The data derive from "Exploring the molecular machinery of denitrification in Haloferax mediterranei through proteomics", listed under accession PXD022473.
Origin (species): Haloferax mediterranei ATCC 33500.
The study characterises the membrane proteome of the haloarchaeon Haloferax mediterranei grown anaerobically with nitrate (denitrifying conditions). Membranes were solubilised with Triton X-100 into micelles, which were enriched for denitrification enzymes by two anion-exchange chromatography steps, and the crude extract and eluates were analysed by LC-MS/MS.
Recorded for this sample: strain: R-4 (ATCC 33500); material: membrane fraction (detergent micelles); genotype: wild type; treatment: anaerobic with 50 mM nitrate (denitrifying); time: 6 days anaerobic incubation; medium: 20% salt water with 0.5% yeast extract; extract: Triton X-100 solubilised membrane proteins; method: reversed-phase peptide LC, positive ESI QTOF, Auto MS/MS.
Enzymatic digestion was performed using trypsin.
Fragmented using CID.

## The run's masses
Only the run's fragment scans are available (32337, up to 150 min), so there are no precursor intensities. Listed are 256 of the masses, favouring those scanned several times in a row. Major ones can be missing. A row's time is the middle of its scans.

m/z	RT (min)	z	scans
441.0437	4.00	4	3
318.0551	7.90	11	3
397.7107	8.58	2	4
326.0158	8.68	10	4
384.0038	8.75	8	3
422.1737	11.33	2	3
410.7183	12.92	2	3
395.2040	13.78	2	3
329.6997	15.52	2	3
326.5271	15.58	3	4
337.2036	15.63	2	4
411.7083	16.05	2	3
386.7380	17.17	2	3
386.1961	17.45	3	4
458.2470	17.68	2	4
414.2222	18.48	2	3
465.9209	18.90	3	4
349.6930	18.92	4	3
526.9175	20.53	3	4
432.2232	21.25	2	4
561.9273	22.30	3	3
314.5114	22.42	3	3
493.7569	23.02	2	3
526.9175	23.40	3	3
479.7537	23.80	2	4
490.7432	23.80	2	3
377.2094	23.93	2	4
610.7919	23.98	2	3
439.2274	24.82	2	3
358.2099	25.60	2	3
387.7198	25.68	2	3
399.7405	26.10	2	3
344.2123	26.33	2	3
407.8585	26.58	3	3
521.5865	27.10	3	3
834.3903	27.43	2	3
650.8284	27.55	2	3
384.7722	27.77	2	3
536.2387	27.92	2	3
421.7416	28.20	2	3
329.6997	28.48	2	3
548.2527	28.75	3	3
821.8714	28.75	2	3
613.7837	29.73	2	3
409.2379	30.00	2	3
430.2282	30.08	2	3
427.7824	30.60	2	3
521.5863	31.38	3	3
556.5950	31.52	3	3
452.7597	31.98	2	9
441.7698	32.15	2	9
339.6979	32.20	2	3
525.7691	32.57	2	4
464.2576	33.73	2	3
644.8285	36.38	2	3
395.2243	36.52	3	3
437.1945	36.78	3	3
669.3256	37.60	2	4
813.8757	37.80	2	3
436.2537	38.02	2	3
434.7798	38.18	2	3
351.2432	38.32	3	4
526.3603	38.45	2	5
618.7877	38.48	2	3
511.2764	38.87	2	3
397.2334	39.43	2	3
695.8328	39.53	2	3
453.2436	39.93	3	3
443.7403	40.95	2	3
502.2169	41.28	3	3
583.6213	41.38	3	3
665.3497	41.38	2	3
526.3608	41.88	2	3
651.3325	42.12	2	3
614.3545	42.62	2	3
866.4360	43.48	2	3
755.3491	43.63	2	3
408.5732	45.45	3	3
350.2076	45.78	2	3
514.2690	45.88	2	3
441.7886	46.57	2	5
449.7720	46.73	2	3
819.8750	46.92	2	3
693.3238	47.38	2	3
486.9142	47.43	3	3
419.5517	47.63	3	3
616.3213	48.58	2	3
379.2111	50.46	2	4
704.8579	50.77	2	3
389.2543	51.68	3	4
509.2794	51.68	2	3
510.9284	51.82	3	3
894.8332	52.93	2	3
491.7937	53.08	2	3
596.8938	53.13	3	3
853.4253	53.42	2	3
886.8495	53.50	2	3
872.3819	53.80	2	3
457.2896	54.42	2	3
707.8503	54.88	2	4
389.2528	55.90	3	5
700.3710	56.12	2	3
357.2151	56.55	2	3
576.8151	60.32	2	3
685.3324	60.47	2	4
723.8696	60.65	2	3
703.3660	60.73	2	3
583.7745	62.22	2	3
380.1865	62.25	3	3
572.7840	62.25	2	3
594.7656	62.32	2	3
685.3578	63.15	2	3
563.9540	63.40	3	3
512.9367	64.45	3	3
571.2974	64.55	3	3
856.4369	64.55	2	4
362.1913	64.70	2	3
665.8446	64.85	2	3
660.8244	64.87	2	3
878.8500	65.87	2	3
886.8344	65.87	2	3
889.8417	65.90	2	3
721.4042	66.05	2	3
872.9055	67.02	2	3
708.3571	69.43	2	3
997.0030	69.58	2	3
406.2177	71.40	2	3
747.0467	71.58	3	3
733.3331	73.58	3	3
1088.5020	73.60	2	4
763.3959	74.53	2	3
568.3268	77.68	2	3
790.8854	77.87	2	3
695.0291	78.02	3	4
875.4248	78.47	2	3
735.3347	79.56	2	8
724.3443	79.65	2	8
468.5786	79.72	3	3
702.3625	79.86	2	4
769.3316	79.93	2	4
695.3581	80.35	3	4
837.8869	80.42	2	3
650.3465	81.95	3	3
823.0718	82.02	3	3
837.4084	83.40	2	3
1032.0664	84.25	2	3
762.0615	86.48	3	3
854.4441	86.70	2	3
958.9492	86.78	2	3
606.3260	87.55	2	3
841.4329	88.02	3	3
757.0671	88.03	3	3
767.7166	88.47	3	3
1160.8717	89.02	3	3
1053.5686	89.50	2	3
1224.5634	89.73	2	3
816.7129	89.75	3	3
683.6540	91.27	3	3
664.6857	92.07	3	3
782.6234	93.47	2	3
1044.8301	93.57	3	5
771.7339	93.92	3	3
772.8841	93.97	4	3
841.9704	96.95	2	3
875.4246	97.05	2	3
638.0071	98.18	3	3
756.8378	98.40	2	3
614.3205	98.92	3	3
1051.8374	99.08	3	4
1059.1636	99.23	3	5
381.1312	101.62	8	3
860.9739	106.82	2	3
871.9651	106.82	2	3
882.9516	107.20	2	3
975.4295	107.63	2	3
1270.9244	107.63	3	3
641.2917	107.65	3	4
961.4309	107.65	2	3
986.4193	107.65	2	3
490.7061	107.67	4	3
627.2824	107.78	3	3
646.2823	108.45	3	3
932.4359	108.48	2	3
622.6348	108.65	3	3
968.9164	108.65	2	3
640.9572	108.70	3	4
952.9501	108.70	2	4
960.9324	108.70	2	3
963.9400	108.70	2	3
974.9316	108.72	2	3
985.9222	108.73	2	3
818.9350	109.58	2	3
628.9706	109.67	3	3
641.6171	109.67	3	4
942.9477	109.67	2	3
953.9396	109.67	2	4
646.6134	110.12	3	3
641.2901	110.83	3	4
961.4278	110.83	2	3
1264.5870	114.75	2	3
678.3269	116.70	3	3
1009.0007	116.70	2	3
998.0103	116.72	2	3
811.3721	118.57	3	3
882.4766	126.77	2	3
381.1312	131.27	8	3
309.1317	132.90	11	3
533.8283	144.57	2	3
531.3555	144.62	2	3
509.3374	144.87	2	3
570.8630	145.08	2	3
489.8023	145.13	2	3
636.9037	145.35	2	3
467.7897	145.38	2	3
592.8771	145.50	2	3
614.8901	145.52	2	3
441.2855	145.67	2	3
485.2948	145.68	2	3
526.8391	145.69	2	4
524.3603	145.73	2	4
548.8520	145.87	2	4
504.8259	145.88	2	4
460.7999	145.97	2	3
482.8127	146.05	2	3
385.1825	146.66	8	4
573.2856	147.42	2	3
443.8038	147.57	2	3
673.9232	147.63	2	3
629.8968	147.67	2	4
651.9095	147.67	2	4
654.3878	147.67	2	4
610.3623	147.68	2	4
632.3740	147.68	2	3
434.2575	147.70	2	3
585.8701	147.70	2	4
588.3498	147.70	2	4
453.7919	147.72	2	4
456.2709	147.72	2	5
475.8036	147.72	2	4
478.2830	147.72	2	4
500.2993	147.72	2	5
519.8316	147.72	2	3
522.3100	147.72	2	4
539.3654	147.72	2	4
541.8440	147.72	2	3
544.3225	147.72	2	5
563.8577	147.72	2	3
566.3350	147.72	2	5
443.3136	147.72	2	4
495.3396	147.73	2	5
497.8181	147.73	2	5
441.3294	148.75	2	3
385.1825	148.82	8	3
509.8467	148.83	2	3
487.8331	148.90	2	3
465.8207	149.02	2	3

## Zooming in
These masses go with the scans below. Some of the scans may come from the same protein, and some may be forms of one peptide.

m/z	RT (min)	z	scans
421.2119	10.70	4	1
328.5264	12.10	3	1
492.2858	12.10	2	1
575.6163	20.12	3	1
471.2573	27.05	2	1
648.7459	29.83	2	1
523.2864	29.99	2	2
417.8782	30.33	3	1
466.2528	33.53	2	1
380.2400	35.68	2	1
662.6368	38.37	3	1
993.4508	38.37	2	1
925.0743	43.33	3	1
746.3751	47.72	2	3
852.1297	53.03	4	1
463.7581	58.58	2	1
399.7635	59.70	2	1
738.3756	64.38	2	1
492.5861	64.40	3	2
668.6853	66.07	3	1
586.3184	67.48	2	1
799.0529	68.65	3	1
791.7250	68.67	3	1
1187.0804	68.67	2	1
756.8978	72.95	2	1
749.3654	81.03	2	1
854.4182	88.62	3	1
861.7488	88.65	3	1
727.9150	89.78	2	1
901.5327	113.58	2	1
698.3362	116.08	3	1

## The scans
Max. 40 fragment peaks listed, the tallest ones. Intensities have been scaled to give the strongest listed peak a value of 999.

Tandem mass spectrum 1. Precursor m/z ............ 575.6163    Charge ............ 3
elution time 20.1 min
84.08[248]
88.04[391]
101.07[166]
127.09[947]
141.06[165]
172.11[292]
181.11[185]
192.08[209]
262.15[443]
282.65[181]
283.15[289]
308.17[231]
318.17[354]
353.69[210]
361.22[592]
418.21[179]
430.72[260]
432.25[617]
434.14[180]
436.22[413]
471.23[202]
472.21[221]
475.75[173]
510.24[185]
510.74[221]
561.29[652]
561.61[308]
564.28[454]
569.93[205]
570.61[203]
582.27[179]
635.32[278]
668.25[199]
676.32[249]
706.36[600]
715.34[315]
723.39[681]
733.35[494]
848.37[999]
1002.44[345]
What each peak is: 262.15: y2 | 361.22: y3 | 432.25: y4 | 561.29: y5 | 676.32: y6 | 733.35: y7 | 848.37: y8 | 510.24: y9²⁺ | 308.17: b3 | 436.22: b4 | 564.28: b5 | 282.65: b5²⁺ | 635.32: b6 | 318.17: b6²⁺ | 706.36: b7 | 353.69: b7²⁺ | 172.11: y3-H2O²⁺ | 715.34: y7-H2O | 1002.44: y9-NH3 | 418.21: b4-H2O | 430.72: b8-NH3²⁺ | 181.11: a2 | 569.93: prec-NH3³⁺ | 88.04: immonium D
ID: AHVQQAAK(+43.01)DGDEAVSR (90%)

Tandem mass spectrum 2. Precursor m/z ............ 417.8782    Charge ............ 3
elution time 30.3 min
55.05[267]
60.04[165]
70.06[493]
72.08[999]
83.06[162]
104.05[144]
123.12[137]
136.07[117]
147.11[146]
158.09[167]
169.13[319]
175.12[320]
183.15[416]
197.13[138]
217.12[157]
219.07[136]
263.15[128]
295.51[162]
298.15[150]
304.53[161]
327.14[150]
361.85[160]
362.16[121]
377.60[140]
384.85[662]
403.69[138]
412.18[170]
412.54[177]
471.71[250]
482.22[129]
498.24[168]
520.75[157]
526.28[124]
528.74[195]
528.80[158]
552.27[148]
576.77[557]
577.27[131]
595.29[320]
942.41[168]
What each peak is: 175.12: y1 | 498.24: y4 | 595.29: y5 | 298.15: y5²⁺ | 942.41: y8 | 471.71: y8²⁺ | 576.77: y10²⁺ | 384.85: y10³⁺ | 197.13: b2 | 526.28: b5 | 158.09: y1-NH3 | 169.13: a2 | 60.04: immonium S | 70.06: immonium P | 72.08: immonium V | 104.05: immonium M
ID: VPIESMPGHER (99%)

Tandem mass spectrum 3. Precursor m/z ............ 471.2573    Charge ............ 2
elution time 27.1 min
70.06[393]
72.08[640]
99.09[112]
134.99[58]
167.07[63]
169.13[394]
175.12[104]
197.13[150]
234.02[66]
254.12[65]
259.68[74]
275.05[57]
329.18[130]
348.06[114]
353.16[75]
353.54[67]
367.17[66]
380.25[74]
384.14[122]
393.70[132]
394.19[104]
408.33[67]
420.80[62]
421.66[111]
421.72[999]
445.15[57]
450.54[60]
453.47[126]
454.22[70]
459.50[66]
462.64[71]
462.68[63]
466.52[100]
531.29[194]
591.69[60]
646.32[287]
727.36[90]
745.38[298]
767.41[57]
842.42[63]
What each peak is: 175.12: y1 | 531.29: y5 | 646.32: y6 | 745.38: y7 | 842.42: y8 | 421.72: y8²⁺ | 197.13: b2 | 767.41: b8 | 169.13: a2 | 70.06: immonium P | 72.08: immonium V
ID: VPVDAAVDR (99%)

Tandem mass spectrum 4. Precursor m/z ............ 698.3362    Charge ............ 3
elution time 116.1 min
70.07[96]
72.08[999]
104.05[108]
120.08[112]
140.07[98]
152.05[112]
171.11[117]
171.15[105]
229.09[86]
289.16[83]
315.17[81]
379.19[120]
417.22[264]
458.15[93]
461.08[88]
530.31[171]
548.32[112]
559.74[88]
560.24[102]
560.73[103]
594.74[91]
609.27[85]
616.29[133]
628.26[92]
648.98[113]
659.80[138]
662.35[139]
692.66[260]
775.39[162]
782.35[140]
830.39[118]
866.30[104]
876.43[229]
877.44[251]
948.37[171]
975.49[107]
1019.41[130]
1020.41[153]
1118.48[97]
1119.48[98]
What each peak is: 289.16: y2 | 417.22: y4 | 530.31: y5 | 775.39: y7 | 876.43: y8 | 975.49: y9 | 948.37: b8 | 1019.41: b9 | 1118.48: b10 | 692.66: prec-NH3³⁺ | 315.17: int. VTN | 70.07: immonium P | 72.08: immonium V | 104.05: immonium M | 120.08: immonium F | 877.44: y8+i | 1020.41: b9+i | 1119.48: b10+i
ID: MPNDDEVFAVVTNMLGANR (90%)

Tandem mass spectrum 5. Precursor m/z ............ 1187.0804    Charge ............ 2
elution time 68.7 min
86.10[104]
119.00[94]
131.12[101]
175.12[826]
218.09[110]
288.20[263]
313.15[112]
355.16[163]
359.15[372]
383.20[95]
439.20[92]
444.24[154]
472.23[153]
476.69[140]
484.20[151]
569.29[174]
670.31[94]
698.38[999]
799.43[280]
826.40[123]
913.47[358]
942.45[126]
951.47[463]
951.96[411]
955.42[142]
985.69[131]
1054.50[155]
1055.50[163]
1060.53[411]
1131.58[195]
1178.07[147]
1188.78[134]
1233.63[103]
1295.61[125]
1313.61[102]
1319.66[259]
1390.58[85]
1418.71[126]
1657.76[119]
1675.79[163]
What each peak is: 175.12: y1 | 288.20: y2 | 698.38: y6 | 799.43: y7 | 913.47: y8 | 1060.53: y9 | 1131.58: y10 | 1319.66: y12 | 1418.71: y13 | 951.47: y17²⁺ | 472.23: b5 | 569.29: b6 | 826.40: b8 | 955.42: b9 | 1054.50: b10 | 1313.61: b13 | 1675.79: b16 | 942.45: y17-H2O²⁺ | 383.20: b4-H2O | 1295.61: b13-H2O | 1657.76: b16-H2O | 444.24: a5 | 1178.07: prec-H2O²⁺ | 359.15: int. ATDA | 484.20: int. PQEE | 86.10: immonium L/I | 1055.50: b10+i
ID: IATDAPQEEVSTAFNTPPESIR (99%)

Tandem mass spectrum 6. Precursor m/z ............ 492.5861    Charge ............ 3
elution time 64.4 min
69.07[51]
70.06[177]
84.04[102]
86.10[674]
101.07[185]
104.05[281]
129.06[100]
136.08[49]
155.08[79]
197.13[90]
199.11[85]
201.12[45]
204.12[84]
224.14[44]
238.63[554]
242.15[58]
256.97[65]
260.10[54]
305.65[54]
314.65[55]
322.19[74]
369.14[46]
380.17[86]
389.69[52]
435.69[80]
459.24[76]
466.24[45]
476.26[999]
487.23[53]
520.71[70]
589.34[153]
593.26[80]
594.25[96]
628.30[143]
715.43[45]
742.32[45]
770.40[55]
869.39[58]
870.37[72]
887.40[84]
What each peak is: 322.19: y2 | 476.26: y4 | 238.63: y4²⁺ | 589.34: y5 | 242.15: b2 | 628.30: b6 | 887.40: b8 | 224.14: b2-H2O | 466.24: b4-H2O | 742.32: b7-NH3 | 869.39: b8-H2O | 870.37: b8-NH3 | 101.07: a1 | 155.08: int. PG | 260.10: int. MQ | 70.06: immonium P | 84.04: immonium Q-NH3 | 86.10: immonium L/I | 104.05: immonium M
ID: QIQNSGMQIPGFR (90%)

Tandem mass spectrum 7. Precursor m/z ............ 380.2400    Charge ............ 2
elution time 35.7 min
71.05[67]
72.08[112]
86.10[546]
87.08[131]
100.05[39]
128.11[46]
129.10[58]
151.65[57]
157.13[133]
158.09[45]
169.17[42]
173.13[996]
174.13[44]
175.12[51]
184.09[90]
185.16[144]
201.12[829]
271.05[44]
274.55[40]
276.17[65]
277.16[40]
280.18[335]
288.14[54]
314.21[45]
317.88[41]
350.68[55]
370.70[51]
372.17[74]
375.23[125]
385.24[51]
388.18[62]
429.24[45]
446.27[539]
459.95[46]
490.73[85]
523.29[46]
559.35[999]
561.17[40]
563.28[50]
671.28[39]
What each peak is: 175.12: y1 | 276.17: y2 | 375.23: y3 | 446.27: y4 | 559.35: y5 | 280.18: y5²⁺ | 201.12: b2 | 314.21: b3 | 385.24: b4 | 158.09: y1-NH3 | 429.24: y4-NH3 | 173.13: a2 | 72.08: immonium V | 86.10: immonium L/I
ID: SIIAVTR (95%)

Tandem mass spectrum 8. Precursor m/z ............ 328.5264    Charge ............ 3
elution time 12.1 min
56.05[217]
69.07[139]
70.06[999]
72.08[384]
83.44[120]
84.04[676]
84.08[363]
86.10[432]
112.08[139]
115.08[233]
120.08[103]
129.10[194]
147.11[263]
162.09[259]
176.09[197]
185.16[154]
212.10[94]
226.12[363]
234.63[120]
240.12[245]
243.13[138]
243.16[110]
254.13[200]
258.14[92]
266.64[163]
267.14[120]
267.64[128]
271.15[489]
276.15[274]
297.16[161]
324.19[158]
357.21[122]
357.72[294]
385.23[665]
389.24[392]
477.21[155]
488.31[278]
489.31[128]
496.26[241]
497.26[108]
What each peak is: 147.11: y1 | 276.15: y2 | 389.24: y3 | 488.31: y4 | 357.21: y6²⁺ | 271.15: b2 | 496.26: b4 | 129.10: y1-H2O | 258.14: y2-H2O | 254.13: b2-NH3 | 176.09: b3-NH3²⁺ | 240.12: b4-NH3²⁺ | 243.16: a2 | 226.12: int. PQ | 70.06: immonium P | 72.08: immonium V | 84.04: immonium E-H2O | 84.08: immonium K-NH3 | 86.10: immonium L/I
ID: RNPQVIEK (99%)

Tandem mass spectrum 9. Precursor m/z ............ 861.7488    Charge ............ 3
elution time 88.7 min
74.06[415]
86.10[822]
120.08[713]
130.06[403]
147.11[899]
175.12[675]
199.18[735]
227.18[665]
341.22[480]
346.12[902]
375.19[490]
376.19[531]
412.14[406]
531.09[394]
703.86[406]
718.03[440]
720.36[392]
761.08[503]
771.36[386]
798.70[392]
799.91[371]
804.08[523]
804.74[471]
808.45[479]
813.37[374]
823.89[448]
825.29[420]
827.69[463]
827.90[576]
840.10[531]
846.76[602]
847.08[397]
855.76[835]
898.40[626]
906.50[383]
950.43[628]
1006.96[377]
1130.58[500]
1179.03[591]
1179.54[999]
What each peak is: no ion series assigned
ID: not identified

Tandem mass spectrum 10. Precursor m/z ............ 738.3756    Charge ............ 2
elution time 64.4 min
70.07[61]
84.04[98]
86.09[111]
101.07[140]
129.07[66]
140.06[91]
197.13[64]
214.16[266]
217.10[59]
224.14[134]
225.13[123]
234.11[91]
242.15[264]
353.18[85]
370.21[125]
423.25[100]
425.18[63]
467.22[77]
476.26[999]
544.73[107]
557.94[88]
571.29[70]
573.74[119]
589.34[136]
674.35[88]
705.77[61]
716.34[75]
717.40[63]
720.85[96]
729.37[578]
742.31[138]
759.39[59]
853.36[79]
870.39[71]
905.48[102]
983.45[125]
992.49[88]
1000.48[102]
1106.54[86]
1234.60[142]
The same neutral mass as scan 6, at another charge and at about the same time. Recurring here: scan 6's b2, y4 and y5.
What each peak is: 476.26: y4 | 589.34: y5 | 717.40: y6 | 905.48: y8 | 992.49: y9 | 1106.54: y10 | 1234.60: y11 | 674.35: y12²⁺ | 242.15: b2 | 370.21: b3 | 571.29: b5 | 1000.48: b9 | 224.14: b2-H2O | 353.18: b3-NH3 | 467.22: b4-NH3 | 742.31: b7-NH3 | 870.39: b8-NH3 | 983.45: b9-NH3 | 101.07: a1 | 214.16: a2 | 729.37: prec-H2O²⁺ | 70.07: immonium P | 84.04: immonium Q-NH3 | 86.09: immonium L/I
ID: QIQNSGMQIPGFR (99%)

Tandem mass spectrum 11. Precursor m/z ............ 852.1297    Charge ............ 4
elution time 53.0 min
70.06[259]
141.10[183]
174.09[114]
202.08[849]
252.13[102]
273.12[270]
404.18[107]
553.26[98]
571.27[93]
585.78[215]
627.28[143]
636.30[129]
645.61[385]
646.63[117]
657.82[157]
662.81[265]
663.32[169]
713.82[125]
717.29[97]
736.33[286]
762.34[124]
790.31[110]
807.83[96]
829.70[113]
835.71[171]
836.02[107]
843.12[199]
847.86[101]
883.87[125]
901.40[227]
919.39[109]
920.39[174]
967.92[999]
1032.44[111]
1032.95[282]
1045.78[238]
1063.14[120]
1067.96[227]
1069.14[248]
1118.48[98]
What each peak is: 883.87: y14²⁺ | 919.39: y15²⁺ | 967.92: y16²⁺ | 645.61: y16³⁺ | 1032.44: y17²⁺ | 1067.96: y18²⁺ | 1118.48: y19²⁺ | 835.71: y22³⁺ | 202.08: b2 | 273.12: b3 | 901.40: b8 | 585.78: b11²⁺ | 636.30: b12²⁺ | 736.33: b14²⁺ | 627.28: b12-H2O²⁺ | 662.81: b13-H2O²⁺ | 174.09: a2 | 847.86: prec-NH3⁴⁺ | 70.06: immonium P
ID: SNADEDRIPATTAEPAEDVDEQEDREFAER (90%)

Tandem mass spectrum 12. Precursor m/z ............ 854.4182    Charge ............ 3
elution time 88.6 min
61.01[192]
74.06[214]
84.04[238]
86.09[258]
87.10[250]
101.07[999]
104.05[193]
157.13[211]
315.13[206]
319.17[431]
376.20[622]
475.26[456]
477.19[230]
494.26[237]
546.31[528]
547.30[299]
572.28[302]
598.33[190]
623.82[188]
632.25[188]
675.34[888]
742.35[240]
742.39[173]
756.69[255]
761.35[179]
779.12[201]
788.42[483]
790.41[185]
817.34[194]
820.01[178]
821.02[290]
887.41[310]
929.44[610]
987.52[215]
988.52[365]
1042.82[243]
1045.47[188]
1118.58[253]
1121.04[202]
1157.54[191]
What each peak is: 319.17: y3 | 376.20: y4 | 475.26: y5 | 546.31: y6 | 675.34: y7 | 788.42: y8 | 987.52: y10 | 494.26: y10²⁺ | 1118.58: y11 | 623.82: y12²⁺ | 572.28: b5 | 929.44: b8 | 1157.54: b10 | 74.06: immonium T | 84.04: immonium E-H2O | 101.07: immonium Q | 104.05: immonium M
ID: LLSEEIEDIDTGQMQAIEAVGGSR (99%)

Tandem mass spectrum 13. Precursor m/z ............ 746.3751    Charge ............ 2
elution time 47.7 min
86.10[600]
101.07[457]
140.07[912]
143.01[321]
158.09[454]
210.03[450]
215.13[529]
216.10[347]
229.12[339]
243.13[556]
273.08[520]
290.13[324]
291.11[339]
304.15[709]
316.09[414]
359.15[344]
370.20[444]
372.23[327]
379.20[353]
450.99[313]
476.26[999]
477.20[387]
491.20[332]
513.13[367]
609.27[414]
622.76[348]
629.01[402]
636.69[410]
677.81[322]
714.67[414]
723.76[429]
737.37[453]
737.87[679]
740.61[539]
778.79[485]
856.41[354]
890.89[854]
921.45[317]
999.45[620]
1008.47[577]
Compared with scan 10, the neutral mass is about 16.00 Da heavier. Shared peaks include that scan's b3 and y4. Moved by the same mass: that scan's y9 to 1008.47.
What each peak is: 476.26: y4 | 921.45: y8 | 1008.47: y9 | 370.20: b3 | 158.09: y1-NH3 | 999.45: b9-NH3 | 101.07: a1 | 737.37: prec-H2O²⁺ | 86.10: immonium L/I | 737.87: prec-H2O²⁺+i
ID: QIQNSGM(+15.99)QIPGFR (90%)

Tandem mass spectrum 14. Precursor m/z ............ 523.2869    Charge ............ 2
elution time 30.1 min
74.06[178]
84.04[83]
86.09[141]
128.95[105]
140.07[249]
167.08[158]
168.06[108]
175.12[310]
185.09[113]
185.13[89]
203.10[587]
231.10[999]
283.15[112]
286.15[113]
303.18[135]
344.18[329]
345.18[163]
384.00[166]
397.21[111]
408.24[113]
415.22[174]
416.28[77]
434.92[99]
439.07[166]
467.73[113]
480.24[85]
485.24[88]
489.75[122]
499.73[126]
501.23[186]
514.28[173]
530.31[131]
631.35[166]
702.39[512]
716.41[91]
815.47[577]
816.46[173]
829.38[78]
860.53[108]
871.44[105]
What each peak is: 175.12: y1 | 303.18: y2 | 530.31: y4 | 631.35: y5 | 702.39: y6 | 815.47: y7 | 408.24: y7²⁺ | 231.10: b2 | 344.18: b3 | 415.22: b4 | 871.44: b8 | 286.15: y2-NH3 | 397.21: b4-H2O | 203.10: a2 | 514.28: prec-H2O²⁺ | 185.13: int. LA | 74.06: immonium T | 84.04: immonium E-H2O | 86.09: immonium L/I
ID: TELATNLQR (99%)

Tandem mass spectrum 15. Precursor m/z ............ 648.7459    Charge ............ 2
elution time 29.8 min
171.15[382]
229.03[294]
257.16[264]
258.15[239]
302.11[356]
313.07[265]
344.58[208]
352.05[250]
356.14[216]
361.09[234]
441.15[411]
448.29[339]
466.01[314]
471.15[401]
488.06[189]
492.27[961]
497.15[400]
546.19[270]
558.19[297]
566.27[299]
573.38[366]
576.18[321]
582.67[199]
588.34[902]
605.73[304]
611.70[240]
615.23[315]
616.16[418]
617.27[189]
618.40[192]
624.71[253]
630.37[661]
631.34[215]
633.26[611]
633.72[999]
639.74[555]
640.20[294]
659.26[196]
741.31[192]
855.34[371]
What each peak is: no ion series assigned
ID: no peptide assigned

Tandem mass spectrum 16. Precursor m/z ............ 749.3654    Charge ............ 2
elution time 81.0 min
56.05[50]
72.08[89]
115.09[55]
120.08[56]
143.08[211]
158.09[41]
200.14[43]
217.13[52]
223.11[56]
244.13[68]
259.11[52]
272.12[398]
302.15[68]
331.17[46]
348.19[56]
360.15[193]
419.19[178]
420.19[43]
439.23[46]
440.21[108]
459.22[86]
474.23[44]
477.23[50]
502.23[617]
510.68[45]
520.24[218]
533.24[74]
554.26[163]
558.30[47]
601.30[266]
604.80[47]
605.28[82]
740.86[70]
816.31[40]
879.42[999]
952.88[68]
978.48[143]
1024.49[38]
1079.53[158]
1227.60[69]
What each peak is: 439.23: y3 | 879.42: y7 | 440.21: y7²⁺ | 978.48: y8 | 1079.53: y9 | 143.08: b1 | 272.12: b2 | 419.19: b3 | 520.24: b4 | 158.09: y1-NH3 | 604.80: y10-H2O²⁺ | 502.23: b4-H2O | 601.30: b5-H2O | 115.09: a1 | 244.13: a2 | 348.19: int. FTV | 477.23: int. EFTV | 72.08: immonium V | 120.08: immonium F
ID: (+43.01)-VEFTVPEVDYTR (90%)

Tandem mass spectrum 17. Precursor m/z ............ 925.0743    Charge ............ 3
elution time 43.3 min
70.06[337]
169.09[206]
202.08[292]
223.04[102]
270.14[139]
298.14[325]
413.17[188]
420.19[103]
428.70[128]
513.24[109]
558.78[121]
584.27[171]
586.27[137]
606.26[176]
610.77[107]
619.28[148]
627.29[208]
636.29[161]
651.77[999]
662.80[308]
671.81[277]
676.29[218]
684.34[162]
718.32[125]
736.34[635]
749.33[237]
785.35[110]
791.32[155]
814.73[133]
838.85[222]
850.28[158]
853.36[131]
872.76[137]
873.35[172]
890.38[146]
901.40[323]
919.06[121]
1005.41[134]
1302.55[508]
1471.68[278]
Against scan 11, the neutral mass is about 632.29 Da lighter. The peaks in common include that scan's b2, b8, b12²⁺ and b14²⁺. Shifted by that mass, divided by the ion's charge: scan 11's y16²⁺ to 651.77 (y11²⁺ here).
What each peak is: 676.29: y5 | 791.32: y6 | 890.38: y7 | 1005.41: y8 | 1302.55: y11 | 651.77: y11²⁺ | 202.08: b2 | 901.40: b8 | 636.29: b12²⁺ | 671.81: b13²⁺ | 1471.68: b14 | 736.34: b14²⁺ | 873.35: y7-NH3 | 627.29: b12-H2O²⁺ | 662.80: b13-H2O²⁺ | 919.06: prec-H2O³⁺ | 270.14: int. PAT | 413.17: int. PAED | 70.06: immonium P
ID: SNADEDRIPATTAEPAEDVDEQEDR (90%)

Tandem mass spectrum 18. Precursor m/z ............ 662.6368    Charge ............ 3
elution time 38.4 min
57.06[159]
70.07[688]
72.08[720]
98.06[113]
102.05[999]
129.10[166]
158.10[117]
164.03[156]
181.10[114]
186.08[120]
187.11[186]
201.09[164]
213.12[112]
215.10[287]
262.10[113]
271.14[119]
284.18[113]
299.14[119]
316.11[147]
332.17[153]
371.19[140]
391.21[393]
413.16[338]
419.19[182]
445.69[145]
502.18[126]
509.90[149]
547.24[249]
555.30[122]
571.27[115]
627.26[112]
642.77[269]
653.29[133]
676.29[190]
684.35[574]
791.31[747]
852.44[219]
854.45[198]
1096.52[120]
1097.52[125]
Against scan 17, the neutral mass is about 787.31 Da lighter. Recurring here: that scan's y5 and y6. Shifted by that mass: scan 17's b14 to 684.35 (b7 here).
What each peak is: 419.19: y3 | 547.24: y4 | 676.29: y5 | 791.31: y6 | 445.69: y7²⁺ | 684.35: b7 | 852.44: b9 | 1096.52: b11 | 201.09: y3-H2O²⁺ | 642.77: y11-H2O²⁺ | 187.11: int. DV-CO | 215.10: int. DV | 316.11: int. AED | 371.19: int. PATT | 413.16: int. PAED | 502.18: int. DEQE | 571.27: int. PATTAE | 627.26: int. PAEDVD | 70.07: immonium P | 72.08: immonium V | 102.05: immonium E | 1097.52: b11+i
ID: IPATTAEPAEDVDEQEDR (90%)

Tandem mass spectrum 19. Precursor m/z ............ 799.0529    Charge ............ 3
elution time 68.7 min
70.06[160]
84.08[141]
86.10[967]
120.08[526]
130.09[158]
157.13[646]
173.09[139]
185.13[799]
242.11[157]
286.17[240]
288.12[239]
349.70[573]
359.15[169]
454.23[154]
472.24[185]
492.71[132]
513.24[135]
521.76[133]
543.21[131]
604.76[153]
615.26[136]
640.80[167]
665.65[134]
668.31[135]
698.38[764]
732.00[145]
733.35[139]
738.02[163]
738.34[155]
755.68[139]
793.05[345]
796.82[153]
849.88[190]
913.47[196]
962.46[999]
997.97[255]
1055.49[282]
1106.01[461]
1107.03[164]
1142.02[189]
What each peak is: 698.38: y6 | 349.70: y6²⁺ | 913.47: y8 | 962.46: y17²⁺ | 997.97: y18²⁺ | 1055.49: y19²⁺ | 1106.01: y20²⁺ | 185.13: b2 | 286.17: b3 | 472.24: b5 | 521.76: y9-H2O²⁺ | 454.23: b5-H2O | 157.13: a2 | 793.05: prec-H2O³⁺ | 288.12: int. ATD | 359.15: int. ATDA | 70.06: immonium P | 86.10: immonium L/I | 120.08: immonium F
ID: IATDAPQEEVSTAFNTPPESIR and a sodium ion in place of a proton (+21.982 Da), position not fixed by the fragments (40%); alternatively something else (60%)

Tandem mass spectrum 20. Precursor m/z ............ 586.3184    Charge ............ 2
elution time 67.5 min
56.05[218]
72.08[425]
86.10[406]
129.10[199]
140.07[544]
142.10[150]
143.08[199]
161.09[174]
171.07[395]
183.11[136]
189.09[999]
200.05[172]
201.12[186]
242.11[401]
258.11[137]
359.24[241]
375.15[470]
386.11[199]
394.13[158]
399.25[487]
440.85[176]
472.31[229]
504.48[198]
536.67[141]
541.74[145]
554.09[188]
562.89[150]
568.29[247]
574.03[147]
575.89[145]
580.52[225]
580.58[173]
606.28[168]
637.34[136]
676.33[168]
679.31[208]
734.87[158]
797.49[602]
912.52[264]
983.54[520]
What each peak is: 359.24: y3 | 797.49: y7 | 399.25: y7²⁺ | 912.52: y8 | 983.54: y9 | 189.09: b2 | 375.15: b4 | 171.07: b2-H2O | 242.11: b3-H2O | 161.09: a2 | 86.10: immonium L/I
ID: TSADPLDIAIR (65%); alternatively something else (35%)

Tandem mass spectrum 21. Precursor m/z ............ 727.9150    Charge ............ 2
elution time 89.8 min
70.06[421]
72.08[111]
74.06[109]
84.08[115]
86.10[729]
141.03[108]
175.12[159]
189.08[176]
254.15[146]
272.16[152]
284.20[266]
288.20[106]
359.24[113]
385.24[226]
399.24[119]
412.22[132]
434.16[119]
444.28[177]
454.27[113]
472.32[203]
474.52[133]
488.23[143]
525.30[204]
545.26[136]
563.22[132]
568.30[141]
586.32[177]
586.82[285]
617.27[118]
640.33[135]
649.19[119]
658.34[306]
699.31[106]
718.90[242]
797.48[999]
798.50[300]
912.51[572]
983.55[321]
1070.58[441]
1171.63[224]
What each peak is: 175.12: y1 | 288.20: y2 | 359.24: y3 | 472.32: y4 | 797.48: y7 | 399.24: y7²⁺ | 912.51: y8 | 983.55: y9 | 1070.58: y10 | 1171.63: y11 | 586.32: y11²⁺ | 284.20: b3 | 385.24: b4 | 658.34: b7 | 454.27: b5-H2O | 525.30: b6-H2O | 640.33: b7-H2O | 718.90: prec-H2O²⁺ | 189.08: int. TS | 272.16: int. GLT | 70.06: immonium P | 86.10: immonium L/I
ID: LGLTSADPLDIAIR (99%)

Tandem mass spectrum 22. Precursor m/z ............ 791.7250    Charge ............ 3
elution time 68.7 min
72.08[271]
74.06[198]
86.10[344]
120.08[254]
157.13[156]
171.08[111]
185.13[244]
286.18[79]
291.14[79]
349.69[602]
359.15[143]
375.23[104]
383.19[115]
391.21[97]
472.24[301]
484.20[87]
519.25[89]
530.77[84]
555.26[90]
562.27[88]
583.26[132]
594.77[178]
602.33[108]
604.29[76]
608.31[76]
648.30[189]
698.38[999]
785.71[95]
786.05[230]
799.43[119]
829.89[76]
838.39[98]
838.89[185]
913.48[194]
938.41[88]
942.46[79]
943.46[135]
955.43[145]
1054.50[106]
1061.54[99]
Same neutral mass as scan 5, in a different charge state and at about the same time. Shared peaks include that scan's b5, b9, b10, y6, y7 and y8.
What each peak is: 375.23: y3 | 698.38: y6 | 349.69: y6²⁺ | 799.43: y7 | 913.48: y8 | 530.77: y9²⁺ | 185.13: b2 | 286.18: b3 | 472.24: b5 | 955.43: b9 | 1054.50: b10 | 391.21: y7-H2O²⁺ | 608.31: y11-NH3²⁺ | 942.46: y17-H2O²⁺ | 383.19: b4-H2O | 938.41: b9-NH3 | 157.13: a2 | 785.71: prec-H2O³⁺ | 786.05: prec-NH3³⁺ | 484.20: int. PQEE | 72.08: immonium V | 86.10: immonium L/I | 120.08: immonium F
ID: IATDAPQEEVSTAFNTPPESIR (90%)

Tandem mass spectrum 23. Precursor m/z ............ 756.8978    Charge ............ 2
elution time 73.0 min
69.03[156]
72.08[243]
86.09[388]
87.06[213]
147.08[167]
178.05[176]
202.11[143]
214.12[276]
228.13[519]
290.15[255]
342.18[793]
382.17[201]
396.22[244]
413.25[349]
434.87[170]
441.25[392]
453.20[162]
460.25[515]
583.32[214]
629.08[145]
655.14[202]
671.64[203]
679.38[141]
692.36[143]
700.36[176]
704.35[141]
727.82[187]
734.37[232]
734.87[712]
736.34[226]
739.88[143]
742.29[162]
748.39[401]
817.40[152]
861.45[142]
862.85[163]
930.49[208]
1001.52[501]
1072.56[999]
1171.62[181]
What each peak is: 290.15: y2 | 460.25: y4 | 817.40: y7 | 930.49: y8 | 1001.52: y9 | 1072.56: y10 | 1171.62: y11 | 700.36: y13²⁺ | 228.13: b2 | 342.18: b3 | 441.25: b4 | 583.32: b6 | 679.38: b7-NH3 | 413.25: a4 | 748.39: prec-NH3²⁺ | 214.12: int. NV | 72.08: immonium V | 86.09: immonium L/I | 87.06: immonium N
ID: INNVAALDELGIDR (90%)

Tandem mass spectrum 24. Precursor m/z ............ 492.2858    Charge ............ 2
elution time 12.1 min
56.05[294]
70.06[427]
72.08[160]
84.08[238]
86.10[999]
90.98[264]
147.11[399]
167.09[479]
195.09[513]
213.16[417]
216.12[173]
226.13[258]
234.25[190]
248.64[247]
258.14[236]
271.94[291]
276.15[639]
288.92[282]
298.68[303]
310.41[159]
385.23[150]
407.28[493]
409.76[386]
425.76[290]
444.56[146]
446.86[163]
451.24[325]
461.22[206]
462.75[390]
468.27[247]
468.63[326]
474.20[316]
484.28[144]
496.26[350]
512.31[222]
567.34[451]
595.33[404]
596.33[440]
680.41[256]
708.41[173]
Same neutral mass as scan 8, in a different charge state and at about the same time. Recurring here: that scan's b4, y1 and y2.
What each peak is: 147.11: y1 | 276.15: y2 | 496.26: b4 | 248.64: b4²⁺ | 595.33: b5 | 708.41: b6 | 258.14: y2-H2O | 468.27: a4 | 567.34: a5 | 680.41: a6 | 70.06: immonium P | 72.08: immonium V | 84.08: immonium K-NH3 | 86.10: immonium L/I
ID: RNPQVIEK (85%); alternatively something else (15%)

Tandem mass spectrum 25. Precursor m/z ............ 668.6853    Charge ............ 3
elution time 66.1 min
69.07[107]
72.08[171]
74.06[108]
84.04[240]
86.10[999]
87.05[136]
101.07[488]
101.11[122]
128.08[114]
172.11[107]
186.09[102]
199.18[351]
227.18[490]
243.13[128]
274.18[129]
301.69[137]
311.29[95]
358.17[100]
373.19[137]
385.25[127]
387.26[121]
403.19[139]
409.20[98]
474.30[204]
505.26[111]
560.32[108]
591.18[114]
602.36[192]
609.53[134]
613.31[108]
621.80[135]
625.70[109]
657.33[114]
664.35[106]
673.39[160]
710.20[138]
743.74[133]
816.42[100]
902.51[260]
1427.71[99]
What each peak is: 274.18: y2 | 387.26: y3 | 474.30: y4 | 602.36: y5 | 301.69: y5²⁺ | 673.39: y6 | 902.51: y8 | 227.18: b2 | 560.32: b5 | 1427.71: y13-NH3 | 816.42: y15-NH3²⁺ | 199.18: a2 | 186.09: int. GQ | 243.13: int. IE | 358.17: int. QQT | 72.08: immonium V | 84.04: immonium E-H2O | 86.10: immonium L/I | 101.07: immonium Q
ID: IIEGFGQQTQQTAQSLVR (90%)

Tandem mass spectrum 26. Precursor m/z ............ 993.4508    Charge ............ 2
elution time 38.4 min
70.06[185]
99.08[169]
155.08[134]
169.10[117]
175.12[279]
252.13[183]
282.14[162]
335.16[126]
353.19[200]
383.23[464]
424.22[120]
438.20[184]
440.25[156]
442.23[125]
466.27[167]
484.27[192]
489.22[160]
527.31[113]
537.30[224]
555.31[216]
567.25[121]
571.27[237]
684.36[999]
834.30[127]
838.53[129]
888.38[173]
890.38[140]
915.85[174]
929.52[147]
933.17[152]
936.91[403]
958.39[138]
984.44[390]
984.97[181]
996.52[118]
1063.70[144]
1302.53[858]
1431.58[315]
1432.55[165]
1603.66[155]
Compared with scan 17, the neutral mass is about 787.31 Da lighter. Recurring here: that scan's y7 and y11. Shifted by that mass: that scan's b14 to 684.36 (b7 here).
What each peak is: 175.12: y1 | 890.38: y7 | 1302.53: y11 | 1431.58: y12 | 1603.66: y14 | 888.38: y16²⁺ | 936.91: y17²⁺ | 383.23: b4 | 484.27: b5 | 555.31: b6 | 684.36: b7 | 466.27: b5-H2O | 537.30: b6-H2O | 984.44: prec-H2O²⁺ | 442.23: int. PATTA | 571.27: int. PATTAE | 70.06: immonium P
ID: IPATTAEPAEDVDEQEDR (90%)

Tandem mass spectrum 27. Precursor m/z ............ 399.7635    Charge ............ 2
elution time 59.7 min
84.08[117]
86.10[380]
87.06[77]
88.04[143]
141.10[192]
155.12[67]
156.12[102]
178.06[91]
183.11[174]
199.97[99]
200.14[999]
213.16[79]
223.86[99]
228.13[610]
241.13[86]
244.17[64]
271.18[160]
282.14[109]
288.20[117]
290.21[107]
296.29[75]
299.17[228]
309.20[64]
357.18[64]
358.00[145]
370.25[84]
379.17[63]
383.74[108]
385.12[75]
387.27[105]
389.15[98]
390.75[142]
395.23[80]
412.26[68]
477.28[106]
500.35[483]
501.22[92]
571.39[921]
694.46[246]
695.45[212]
What each peak is: 288.20: y2 | 387.27: y3 | 500.35: y4 | 571.39: y5 | 228.13: b2 | 299.17: b3 | 412.26: b4 | 370.25: y3-NH3 | 282.14: b3-NH3 | 395.23: b4-NH3 | 87.06: a1 | 200.14: a2 | 390.75: prec-H2O²⁺ | 86.10: immonium L/I
ID: NLALVLR (95%)

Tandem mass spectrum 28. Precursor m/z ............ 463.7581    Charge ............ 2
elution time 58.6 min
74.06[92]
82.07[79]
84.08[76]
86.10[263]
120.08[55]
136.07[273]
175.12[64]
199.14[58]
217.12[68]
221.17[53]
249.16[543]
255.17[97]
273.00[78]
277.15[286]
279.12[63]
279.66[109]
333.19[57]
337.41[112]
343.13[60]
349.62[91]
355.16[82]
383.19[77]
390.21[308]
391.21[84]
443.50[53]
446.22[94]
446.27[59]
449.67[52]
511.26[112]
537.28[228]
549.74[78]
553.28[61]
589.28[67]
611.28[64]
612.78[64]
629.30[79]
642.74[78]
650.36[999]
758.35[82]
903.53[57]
What each peak is: 175.12: y1 | 333.19: y3 | 390.21: y4 | 537.28: y5 | 650.36: y6 | 277.15: b2 | 249.16: a2 | 74.06: immonium T | 86.10: immonium L/I | 120.08: immonium F | 136.07: immonium Y
ID: YILFGGTR (99%)

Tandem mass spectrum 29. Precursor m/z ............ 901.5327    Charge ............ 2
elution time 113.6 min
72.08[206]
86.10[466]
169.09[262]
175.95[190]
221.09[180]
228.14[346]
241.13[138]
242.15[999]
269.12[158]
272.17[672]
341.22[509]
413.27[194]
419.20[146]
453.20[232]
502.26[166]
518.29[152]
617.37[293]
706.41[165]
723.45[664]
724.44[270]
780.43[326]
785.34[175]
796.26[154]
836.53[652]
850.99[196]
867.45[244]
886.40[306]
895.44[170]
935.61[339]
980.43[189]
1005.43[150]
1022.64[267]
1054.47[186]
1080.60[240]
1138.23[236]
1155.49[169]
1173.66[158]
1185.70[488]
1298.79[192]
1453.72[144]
What each peak is: 272.17: y2 | 723.45: y6 | 836.53: y7 | 935.61: y8 | 1022.64: y9 | 1185.70: y10 | 1298.79: y11 | 242.15: b2 | 341.22: b3 | 617.37: b5 | 780.43: b6 | 867.45: b7 | 706.41: y6-NH3 | 72.08: immonium V | 86.10: immonium L/I
ID: LQVYLYSVLPQIIPR (99%)

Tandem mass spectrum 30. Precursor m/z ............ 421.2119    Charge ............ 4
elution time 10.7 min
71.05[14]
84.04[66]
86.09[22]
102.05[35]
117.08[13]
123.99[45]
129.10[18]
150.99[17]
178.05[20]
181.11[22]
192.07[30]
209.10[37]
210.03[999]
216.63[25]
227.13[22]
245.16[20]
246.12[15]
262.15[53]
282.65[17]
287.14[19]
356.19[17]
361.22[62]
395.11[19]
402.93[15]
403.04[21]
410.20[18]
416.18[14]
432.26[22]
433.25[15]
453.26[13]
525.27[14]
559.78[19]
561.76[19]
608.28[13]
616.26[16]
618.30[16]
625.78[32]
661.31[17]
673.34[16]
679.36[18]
Against scan 1, this peptide measures about 43.01 Da lighter. The peaks in common include that scan's b5²⁺, y2 and y3.
What each peak is: 262.15: y2 | 361.22: y3 | 181.11: y3²⁺ | 432.26: y4 | 216.63: y4²⁺ | 559.78: y11²⁺ | 209.10: b2 | 282.65: b5²⁺ | 625.78: b12²⁺ | 661.31: b13²⁺ | 416.18: y8-NH3²⁺ | 618.30: b6-NH3 | 84.04: immonium E-H2O | 102.05: immonium E
ID: AHVQQAAKDGDEAVSR (90%)

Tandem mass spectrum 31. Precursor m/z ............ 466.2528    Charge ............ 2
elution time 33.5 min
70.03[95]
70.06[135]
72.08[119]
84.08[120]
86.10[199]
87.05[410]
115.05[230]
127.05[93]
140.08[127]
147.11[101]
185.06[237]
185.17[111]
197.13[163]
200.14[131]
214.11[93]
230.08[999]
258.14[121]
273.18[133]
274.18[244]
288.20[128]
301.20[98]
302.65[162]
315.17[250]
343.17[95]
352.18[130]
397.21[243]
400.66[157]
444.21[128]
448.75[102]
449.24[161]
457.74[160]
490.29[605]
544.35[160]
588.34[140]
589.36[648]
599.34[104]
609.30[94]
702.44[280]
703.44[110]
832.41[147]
What each peak is: 274.18: y2 | 588.34: y5 | 230.08: b2 | 343.17: b3 | 444.21: b4 | 315.17: a3 | 72.08: immonium V | 86.10: immonium L/I
ID: DNLTVNVR with an M+1 precursor (85%); alternatively something else (15%)

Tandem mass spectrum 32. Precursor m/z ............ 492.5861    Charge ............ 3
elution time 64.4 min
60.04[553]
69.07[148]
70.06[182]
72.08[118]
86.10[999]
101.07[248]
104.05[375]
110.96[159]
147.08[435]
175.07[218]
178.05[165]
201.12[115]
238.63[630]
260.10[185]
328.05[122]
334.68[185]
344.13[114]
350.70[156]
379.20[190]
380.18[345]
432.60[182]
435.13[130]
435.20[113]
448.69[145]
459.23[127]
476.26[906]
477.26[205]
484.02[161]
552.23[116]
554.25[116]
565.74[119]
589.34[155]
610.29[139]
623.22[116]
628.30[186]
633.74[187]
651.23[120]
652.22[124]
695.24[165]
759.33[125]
Same precursor as scan 6 and at about the same time. Recurring here: scan 6's b6, y4, y4²⁺ and y5.
What each peak is: 379.20: y3 | 476.26: y4 | 238.63: y4²⁺ | 589.34: y5 | 628.30: b6 | 759.33: b7 | 459.23: y4-NH3 | 554.25: b5-NH3 | 610.29: b6-H2O | 101.07: a1 | 260.10: int. MQ | 60.04: immonium S | 70.06: immonium P | 86.10: immonium L/I | 104.05: immonium M
ID: QIQNSGMQIPGFR (90%)

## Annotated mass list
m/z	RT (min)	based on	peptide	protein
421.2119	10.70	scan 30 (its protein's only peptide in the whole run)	AHVQQAAKDGDEAVSR	DUF7313 domain-containing protein (I3R2S0) (rests on one peptide)
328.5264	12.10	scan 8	RNPQVIEK	secY
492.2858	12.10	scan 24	RNPQVIEK	secY
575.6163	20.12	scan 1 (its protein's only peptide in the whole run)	AHVQQAAK(+43.01)DGDEAVSR	DUF7313 domain-containing protein (I3R2S0) (rests on one peptide)
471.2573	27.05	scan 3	VPVDAAVDR	hemB
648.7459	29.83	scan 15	not assigned	-
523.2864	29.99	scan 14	TELATNLQR	ubiB
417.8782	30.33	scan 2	VPIESMPGHER	hemB
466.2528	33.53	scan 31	DNLTVNVR with an M+1 precursor	ubiB
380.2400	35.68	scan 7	SIIAVTR	phnE
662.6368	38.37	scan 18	IPATTAEPAEDVDEQEDR	DUF8060 domain-containing protein (I3R7M5)
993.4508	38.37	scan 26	IPATTAEPAEDVDEQEDR	DUF8060 domain-containing protein (I3R7M5)
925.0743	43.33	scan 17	SNADEDRIPATTAEPAEDVDEQEDR	DUF8060 domain-containing protein (I3R7M5)
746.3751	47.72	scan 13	QIQNSGM(+15.99)QIPGFR	secY
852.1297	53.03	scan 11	SNADEDRIPATTAEPAEDVDEQEDREFAER	DUF8060 domain-containing protein (I3R7M5)
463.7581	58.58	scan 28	YILFGGTR	ubiB
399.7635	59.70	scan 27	NLALVLR	ubiB
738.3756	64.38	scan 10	QIQNSGMQIPGFR	secY
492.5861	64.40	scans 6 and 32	QIQNSGMQIPGFR	secY
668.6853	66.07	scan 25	IIEGFGQQTQQTAQSLVR	ubiB
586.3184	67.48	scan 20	TSADPLDIAIR (uncertain)	secY, if the peptide is right
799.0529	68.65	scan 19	IATDAPQEEVSTAFNTPPESIR with a sodium ion in place of a proton (+21.982 Da); the site is not settled (only a guess)	secF, if the peptide is right
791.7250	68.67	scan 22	IATDAPQEEVSTAFNTPPESIR	secF
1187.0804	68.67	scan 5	IATDAPQEEVSTAFNTPPESIR	secF
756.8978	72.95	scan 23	INNVAALDELGIDR	ubiB
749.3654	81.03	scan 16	(+43.01)-VEFTVPEVDYTR	secF
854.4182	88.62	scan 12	LLSEEIEDIDTGQMQAIEAVGGSR	phnE
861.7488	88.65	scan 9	not assigned	-
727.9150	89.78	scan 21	LGLTSADPLDIAIR	secY
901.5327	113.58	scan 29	LQVYLYSVLPQIIPR	phnE
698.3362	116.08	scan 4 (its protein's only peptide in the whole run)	MPNDDEVFAVVTNMLGANR	eif1A1 (rests on one peptide)

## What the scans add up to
- Scans 2 and 3: 2 peptides of Delta-aminolevulinic acid dehydratase (hemB, I3R0S8). These scans cover residues 43-62 of its 330 residues.
- Scans 5, 16 and 22: 2 peptides of Protein-export membrane protein SecF (secF, I3R6A0). These scans cover residues 2-13 and 59-80 of its 287 residues. Scan 19 may belong here too.
- Scans 6, 8, 10, 13, 21, 24 and 32: 3 peptides of Protein translocase subunit SecY (secY, I3R7N6). These scans cover residues 352-365 and 398-418 of its 489 residues. Scan 20 may belong here too.
- Scans 7, 12 and 29: 3 peptides of Phosphonate ABC transporter permease (phnE, I3R6I5). These scans cover residues 120-126 and 163-201 of its 270 residues.
- Scans 11, 17, 18 and 26: 3 peptides of DUF8060 domain-containing protein (HFX_2554, I3R7M5). These scans cover residues 9-38 of its 107 residues.
- Scans 14, 23, 25, 27, 28 and 31: 6 peptides of AarF/ABC1/UbiB kinase family protein (ubiB, I3R6Y9). These scans cover residues 34-41, 245-267, 391-397, 436-453 and 468-475 of its 558 residues.